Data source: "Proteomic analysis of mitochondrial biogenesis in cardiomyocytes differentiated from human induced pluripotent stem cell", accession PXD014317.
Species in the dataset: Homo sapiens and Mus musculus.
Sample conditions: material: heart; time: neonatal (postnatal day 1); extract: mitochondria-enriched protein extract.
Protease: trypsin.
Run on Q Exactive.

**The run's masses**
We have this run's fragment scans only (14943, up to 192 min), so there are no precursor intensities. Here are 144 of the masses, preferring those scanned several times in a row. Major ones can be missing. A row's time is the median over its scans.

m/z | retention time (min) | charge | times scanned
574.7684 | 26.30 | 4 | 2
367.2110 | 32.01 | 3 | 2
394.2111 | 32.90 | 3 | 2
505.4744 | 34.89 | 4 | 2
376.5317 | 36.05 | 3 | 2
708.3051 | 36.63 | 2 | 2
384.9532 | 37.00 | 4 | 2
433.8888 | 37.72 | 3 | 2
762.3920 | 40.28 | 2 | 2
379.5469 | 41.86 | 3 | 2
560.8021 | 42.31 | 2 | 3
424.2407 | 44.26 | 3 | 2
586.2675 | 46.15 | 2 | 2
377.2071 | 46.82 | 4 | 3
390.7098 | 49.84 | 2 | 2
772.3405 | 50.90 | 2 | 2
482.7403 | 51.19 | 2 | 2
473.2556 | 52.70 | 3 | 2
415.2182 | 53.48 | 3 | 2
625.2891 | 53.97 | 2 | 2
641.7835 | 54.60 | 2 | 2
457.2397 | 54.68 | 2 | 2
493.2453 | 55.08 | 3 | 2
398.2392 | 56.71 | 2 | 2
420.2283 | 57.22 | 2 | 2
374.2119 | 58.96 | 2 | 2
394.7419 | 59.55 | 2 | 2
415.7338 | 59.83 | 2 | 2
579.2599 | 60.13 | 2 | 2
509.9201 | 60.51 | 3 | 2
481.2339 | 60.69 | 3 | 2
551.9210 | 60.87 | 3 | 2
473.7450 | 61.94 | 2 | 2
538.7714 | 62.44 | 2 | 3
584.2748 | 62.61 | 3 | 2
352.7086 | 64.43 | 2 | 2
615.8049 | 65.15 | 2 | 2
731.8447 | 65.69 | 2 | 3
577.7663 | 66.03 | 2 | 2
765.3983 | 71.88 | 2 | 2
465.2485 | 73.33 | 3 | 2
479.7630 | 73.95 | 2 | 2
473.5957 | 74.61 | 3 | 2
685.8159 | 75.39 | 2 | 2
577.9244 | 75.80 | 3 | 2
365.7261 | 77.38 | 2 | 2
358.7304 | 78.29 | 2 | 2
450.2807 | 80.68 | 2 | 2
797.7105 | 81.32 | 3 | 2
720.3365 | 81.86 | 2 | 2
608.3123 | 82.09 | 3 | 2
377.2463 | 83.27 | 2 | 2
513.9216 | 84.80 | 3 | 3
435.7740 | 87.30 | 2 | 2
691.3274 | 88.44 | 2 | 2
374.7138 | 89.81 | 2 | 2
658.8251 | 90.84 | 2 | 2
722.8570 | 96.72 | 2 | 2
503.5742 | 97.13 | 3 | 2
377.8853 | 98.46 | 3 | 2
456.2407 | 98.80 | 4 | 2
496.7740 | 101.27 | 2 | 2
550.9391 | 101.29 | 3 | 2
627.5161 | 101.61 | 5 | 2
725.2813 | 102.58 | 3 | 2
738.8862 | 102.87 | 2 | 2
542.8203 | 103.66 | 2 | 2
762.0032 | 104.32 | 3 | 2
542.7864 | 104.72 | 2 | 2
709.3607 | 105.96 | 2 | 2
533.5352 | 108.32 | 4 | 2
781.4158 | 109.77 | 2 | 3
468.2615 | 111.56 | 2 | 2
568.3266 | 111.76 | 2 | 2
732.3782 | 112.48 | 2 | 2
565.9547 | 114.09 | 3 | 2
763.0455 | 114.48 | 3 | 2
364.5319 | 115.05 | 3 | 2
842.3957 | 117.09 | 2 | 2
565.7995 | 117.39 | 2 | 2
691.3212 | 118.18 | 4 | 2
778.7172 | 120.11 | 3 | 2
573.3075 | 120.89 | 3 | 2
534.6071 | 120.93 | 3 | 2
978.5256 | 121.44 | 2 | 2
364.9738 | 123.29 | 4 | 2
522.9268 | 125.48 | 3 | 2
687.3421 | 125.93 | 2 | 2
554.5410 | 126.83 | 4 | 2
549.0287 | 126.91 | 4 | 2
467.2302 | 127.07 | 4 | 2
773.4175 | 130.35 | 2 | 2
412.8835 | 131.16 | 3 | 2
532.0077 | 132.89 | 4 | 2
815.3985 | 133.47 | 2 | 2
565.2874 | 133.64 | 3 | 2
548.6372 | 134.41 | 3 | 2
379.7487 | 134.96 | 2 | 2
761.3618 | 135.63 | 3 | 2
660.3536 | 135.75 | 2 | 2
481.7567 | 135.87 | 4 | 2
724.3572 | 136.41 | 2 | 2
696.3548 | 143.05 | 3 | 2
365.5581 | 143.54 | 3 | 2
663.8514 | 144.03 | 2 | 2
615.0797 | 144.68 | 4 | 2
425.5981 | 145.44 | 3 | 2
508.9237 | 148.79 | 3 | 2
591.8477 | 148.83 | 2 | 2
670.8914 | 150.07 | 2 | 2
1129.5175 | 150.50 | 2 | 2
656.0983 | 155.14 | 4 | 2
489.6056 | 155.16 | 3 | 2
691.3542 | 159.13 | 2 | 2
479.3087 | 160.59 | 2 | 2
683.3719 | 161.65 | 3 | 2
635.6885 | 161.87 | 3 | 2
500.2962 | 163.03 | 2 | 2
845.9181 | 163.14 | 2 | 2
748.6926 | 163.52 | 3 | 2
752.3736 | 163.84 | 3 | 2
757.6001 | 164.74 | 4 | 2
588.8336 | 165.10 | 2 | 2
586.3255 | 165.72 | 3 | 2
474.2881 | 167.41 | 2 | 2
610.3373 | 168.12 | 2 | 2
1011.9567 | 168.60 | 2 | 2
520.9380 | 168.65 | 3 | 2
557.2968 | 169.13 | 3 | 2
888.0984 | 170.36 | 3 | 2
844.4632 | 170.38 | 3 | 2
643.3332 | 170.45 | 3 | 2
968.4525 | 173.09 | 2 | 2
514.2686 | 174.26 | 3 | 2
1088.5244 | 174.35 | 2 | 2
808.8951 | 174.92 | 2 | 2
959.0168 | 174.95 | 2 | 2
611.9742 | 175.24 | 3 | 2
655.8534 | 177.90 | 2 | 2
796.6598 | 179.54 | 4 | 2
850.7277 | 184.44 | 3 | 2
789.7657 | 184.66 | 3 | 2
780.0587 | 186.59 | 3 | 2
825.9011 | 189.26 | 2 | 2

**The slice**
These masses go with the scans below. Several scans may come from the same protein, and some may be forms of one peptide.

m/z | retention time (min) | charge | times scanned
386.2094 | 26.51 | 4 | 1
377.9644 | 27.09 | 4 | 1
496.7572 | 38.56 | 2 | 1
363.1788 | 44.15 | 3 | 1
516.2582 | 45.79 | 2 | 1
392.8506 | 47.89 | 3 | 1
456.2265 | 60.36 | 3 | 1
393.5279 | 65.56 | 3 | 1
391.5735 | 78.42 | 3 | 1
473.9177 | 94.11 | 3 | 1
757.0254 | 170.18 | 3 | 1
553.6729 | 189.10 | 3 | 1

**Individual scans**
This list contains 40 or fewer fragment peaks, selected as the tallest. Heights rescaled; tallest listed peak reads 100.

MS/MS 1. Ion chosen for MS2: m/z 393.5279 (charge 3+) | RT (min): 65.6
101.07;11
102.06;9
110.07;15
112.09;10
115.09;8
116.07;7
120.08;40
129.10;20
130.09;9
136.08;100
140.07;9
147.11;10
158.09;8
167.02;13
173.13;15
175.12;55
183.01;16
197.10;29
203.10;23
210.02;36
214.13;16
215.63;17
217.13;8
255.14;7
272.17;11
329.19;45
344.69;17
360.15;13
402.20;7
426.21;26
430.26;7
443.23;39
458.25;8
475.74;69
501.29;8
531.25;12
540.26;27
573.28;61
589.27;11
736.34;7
Peak labels: y1 = 175.12; y2 = 272.17; y3 = 329.19; y4 = 443.23; b2 = 214.13; b4 = 458.25; b5 = 573.28; b6 = 736.34; y1-NH3 = 158.09; y2-NH3 = 255.14; y4-NH3 = 426.21; y5-NH3 = 589.27; b2-NH3 = 197.10; a4 = 430.26; internal PFD = 360.15; immonium R-NH3 = 112.09; immonium F = 120.08; immonium Y = 136.08
Peptide: GRPFDYNGPR, probability 99%

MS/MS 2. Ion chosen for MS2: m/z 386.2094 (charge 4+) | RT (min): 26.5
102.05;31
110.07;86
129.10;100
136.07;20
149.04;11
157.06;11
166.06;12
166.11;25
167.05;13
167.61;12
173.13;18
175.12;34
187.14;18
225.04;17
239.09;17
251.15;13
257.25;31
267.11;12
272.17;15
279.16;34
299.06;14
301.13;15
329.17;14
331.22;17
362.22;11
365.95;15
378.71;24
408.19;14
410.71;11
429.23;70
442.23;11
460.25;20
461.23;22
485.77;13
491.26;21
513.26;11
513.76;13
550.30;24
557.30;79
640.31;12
Peak labels: y1 = 175.12; y2 = 331.22; y2(2+) = 166.11; y6(2+) = 410.71; y7(2+) = 461.23; y6-CH4SO(2+) = 378.71; y7-CH4SO(2+) = 429.23; b3-NH3 = 362.22; b4-NH3 = 491.26; immonium E = 102.05; immonium H = 110.07
Peptide: KLHELTVM(+15.99)QDRR, probability 90%

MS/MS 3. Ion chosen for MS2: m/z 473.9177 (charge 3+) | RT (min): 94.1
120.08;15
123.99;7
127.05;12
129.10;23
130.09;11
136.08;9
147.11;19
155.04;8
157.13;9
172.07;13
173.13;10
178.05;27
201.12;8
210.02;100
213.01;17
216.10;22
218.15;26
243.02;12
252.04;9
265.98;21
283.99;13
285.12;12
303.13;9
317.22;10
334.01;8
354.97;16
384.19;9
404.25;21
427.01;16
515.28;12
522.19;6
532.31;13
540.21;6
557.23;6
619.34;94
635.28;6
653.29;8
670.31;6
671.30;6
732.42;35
Peak labels: y1 = 147.11; y2 = 218.15; y3 = 317.22; y4 = 404.25; y5 = 532.31; y6 = 619.34; y7 = 732.42; b2 = 172.07; y1-H2O = 129.10; y1-NH3 = 130.09; y2-NH3 = 201.12; y5-NH3 = 515.28; b2-NH3 = 155.04; b6-H2O = 557.23; b7-H2O = 670.31; internal NT = 216.10; internal SQS-H2O = 285.12; internal SQS = 303.13
Peptide: GNNTTSLLSQSVAK, probability 99%

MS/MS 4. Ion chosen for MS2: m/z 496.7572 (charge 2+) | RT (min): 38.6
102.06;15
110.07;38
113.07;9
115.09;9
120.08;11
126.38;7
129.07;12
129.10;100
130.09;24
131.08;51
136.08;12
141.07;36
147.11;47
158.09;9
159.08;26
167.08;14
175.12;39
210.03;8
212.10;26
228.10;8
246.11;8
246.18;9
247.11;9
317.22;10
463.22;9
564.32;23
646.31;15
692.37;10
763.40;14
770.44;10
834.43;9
Peak labels: y1 = 147.11; y2 = 246.18; y3 = 317.22; y7 = 763.40; y8 = 834.43; b2 = 159.08; y1-H2O = 129.10; y1-NH3 = 130.09; y8-CH4SO = 770.44; b2-H2O = 141.07; b3-H2O = 212.10; a2 = 131.08; internal M(+15.99)V = 247.11; immonium E = 102.06
Peptide: GTAAEM(+15.99)VAVK, probability 99%

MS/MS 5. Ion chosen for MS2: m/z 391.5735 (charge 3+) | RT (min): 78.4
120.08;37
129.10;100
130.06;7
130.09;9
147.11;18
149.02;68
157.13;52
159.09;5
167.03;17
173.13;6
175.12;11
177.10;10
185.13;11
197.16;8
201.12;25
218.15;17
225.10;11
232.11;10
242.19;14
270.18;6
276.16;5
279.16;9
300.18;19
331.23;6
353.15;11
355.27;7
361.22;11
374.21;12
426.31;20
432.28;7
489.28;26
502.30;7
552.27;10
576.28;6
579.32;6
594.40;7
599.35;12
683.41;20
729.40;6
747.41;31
Peak labels: y1 = 147.11; y2 = 218.15; y3 = 331.23; y4 = 432.28; y5 = 579.32; y7 = 747.41; y7(2+) = 374.21; b2 = 185.13; b4 = 426.31; b6 = 594.40; y1-H2O = 129.10; y1-NH3 = 130.09; y2-NH3 = 201.12; y7-CH4SO = 683.41; y7-H2O = 729.40; a2 = 157.13; internal LKI = 355.27
Peptide: ALKIPAM(+15.99)TIAK, probability 99%

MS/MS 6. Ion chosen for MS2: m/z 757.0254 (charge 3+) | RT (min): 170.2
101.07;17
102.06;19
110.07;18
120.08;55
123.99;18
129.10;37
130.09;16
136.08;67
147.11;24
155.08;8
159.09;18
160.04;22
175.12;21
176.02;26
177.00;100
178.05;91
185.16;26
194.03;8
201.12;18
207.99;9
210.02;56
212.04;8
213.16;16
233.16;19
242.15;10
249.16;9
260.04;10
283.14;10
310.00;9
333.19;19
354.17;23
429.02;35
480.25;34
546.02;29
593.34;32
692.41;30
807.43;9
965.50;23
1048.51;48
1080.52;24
Peak labels: y1 = 175.12; y3 = 333.19; y4 = 480.25; y5 = 593.34; y6 = 692.41; y7 = 807.43; y9 = 965.50; y10 = 1080.52; b2 = 213.16; a2 = 185.16; immonium E = 102.06; immonium F = 120.08
Peptide: IVEM(+15.99)GDENATLDGTDVLFTGR, probability 90%

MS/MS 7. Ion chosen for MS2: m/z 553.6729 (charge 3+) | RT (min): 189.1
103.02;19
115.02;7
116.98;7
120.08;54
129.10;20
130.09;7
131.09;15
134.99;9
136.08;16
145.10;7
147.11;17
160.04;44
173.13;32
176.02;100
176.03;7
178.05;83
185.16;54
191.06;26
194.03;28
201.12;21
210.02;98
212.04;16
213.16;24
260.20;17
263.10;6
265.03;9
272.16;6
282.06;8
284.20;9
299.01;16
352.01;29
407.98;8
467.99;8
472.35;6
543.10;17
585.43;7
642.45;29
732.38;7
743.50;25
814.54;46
Peak labels: y1 = 147.11; y2 = 260.20; y4 = 472.35; y5 = 585.43; y6 = 642.45; y7 = 743.50; y8 = 814.54; b2 = 213.16; b7 = 732.38; y1-H2O = 129.10; y1-NH3 = 130.09; a2 = 185.16; internal TGL = 272.16; internal GLL = 284.20; immonium F = 120.08
Peptide: VLSLFDGIATGLLVLK, probability 99%

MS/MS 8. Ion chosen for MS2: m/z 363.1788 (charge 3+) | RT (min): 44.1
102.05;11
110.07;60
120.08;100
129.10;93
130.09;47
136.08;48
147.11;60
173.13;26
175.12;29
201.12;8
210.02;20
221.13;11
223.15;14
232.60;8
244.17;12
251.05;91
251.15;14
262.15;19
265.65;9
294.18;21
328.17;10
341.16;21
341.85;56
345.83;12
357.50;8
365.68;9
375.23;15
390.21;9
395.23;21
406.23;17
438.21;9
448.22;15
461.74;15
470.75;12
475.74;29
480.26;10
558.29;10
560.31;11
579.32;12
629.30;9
Peak labels: y1 = 147.11; y2 = 294.18; y3 = 395.23; y4 = 558.29; y5(2+) = 328.17; y6(2+) = 406.23; y7(2+) = 470.75; y1-H2O = 129.10; y1-NH3 = 130.09; y7-H2O(2+) = 461.74; b5-CH4SO = 629.30; precursor-CH4SO(3+) = 341.85; precursor-NH3(3+) = 357.50; immonium E = 102.05; immonium F = 120.08; immonium Y = 136.08
Peptide: M(+15.99)ERPYTFK, probability 99%

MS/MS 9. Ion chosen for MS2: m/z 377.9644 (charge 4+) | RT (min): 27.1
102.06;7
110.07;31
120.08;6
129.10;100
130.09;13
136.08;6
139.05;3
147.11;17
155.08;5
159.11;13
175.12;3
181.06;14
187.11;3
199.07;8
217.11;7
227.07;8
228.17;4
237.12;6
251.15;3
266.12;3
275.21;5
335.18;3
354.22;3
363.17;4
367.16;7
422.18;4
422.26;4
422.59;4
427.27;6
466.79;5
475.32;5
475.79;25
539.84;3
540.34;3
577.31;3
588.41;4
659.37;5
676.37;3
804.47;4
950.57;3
Peak labels: y1 = 147.11; y2 = 275.21; y4 = 475.32; y4(3+) = 159.11; y5 = 588.41; y8(2+) = 427.27; y9 = 950.57; y9(2+) = 475.79; y10(2+) = 539.84; y12(3+) = 422.26; y1-H2O = 129.10; y1-NH3 = 130.09; y9-H2O(2+) = 466.79; b2-H2O = 227.07; a1 = 102.06; internal PG = 155.08; internal SV = 187.11; internal VK = 228.17; internal HL = 251.15; internal GAH = 266.12; internal PGAH = 363.17; internal PGAHLT = 577.31; immonium H = 110.07; y12(3+)+i = 422.59; y10(2+)+i = 540.34
Peptide: EDSVKPGAHLTVKK, probability 99%

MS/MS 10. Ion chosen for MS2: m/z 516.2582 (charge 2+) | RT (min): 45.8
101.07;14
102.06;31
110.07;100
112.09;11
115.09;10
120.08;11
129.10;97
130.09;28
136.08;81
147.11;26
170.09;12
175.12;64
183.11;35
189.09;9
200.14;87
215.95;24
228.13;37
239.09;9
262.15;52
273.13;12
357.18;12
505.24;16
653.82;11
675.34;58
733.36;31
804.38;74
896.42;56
Peak labels: y1 = 175.12; y2 = 262.15; y4 = 505.24; y6 = 675.34; y7 = 804.38; b2 = 228.13; b3 = 357.18; a2 = 200.14; immonium Q = 101.07; immonium E = 102.06; immonium R-NH3 = 112.09
Peptide: NLEAVQDSR, probability 99%

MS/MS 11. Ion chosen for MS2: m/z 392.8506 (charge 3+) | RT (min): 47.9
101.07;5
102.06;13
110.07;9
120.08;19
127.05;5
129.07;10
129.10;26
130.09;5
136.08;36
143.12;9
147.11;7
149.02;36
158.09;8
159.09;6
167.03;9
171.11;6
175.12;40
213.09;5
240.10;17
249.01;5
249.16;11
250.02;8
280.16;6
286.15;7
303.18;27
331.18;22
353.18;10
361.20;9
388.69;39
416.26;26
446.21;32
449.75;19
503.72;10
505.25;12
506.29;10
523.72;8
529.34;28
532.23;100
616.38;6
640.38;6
Peak labels: y1 = 175.12; y2 = 361.20; y4 = 505.25; y5(2+) = 331.18; y6(2+) = 388.69; y7(2+) = 446.21; y8(2+) = 503.72; y9(2+) = 532.23; b2 = 171.11; y1-NH3 = 158.09; y9-NH3(2+) = 523.72; a2 = 143.12; immonium W = 159.09
Peptide: IGDDDRGSWR, probability 99%

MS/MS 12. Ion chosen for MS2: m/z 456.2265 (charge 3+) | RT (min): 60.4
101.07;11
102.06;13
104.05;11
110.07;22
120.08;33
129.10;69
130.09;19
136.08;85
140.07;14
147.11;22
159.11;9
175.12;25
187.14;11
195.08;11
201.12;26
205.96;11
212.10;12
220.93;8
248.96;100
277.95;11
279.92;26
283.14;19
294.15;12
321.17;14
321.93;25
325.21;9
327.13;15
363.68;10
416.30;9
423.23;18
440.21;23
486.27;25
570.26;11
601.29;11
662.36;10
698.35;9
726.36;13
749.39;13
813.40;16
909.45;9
Peak labels: y1 = 147.11; y2 = 294.15; y3(2+) = 212.10; y4 = 570.26; y5 = 698.35; y7 = 909.45; y1-H2O = 129.10; y1-NH3 = 130.09; b3-H2O = 327.13; b4-H2O = 440.21; a1 = 101.07; immonium E = 102.06; immonium M = 104.05; immonium F = 120.08
Peptide: QTDIPNKFEM(+15.99)K, probability 99%

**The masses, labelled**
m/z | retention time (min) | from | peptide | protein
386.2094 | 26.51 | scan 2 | KLHELTVM(+15.99)QDRR | Kif5b
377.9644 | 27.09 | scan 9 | EDSVKPGAHLTVKK | Hnrnpa3
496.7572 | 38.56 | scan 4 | GTAAEM(+15.99)VAVK | SCFD1
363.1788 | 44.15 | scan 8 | M(+15.99)ERPYTFK | Nedd4 (or a close relative)
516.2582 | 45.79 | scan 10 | NLEAVQDSR | Dock6
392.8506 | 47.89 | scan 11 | IGDDDRGSWR | Eif3a
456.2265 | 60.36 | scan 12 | QTDIPNKFEM(+15.99)K | Nedd4
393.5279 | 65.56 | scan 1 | GRPFDYNGPR | Pdia4
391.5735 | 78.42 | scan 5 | ALKIPAM(+15.99)TIAK | Hspd1
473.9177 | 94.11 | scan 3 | GNNTTSLLSQSVAK | Uqcrc2
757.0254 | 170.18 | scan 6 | IVEM(+15.99)GDENATLDGTDVLFTGR | Ddah2
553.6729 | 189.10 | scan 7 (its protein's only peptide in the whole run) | VLSLFDGIATGLLVLK | Dnmt3a (rests on one peptide)

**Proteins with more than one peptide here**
- Scans 8 and 12: 2 peptides of E3 ubiquitin-protein ligase NEDD4 (Nedd4, P46935). These scans cover residues 179-186 and 523-533 of its 887 residues. 1 of the peptides could also come from a close relative.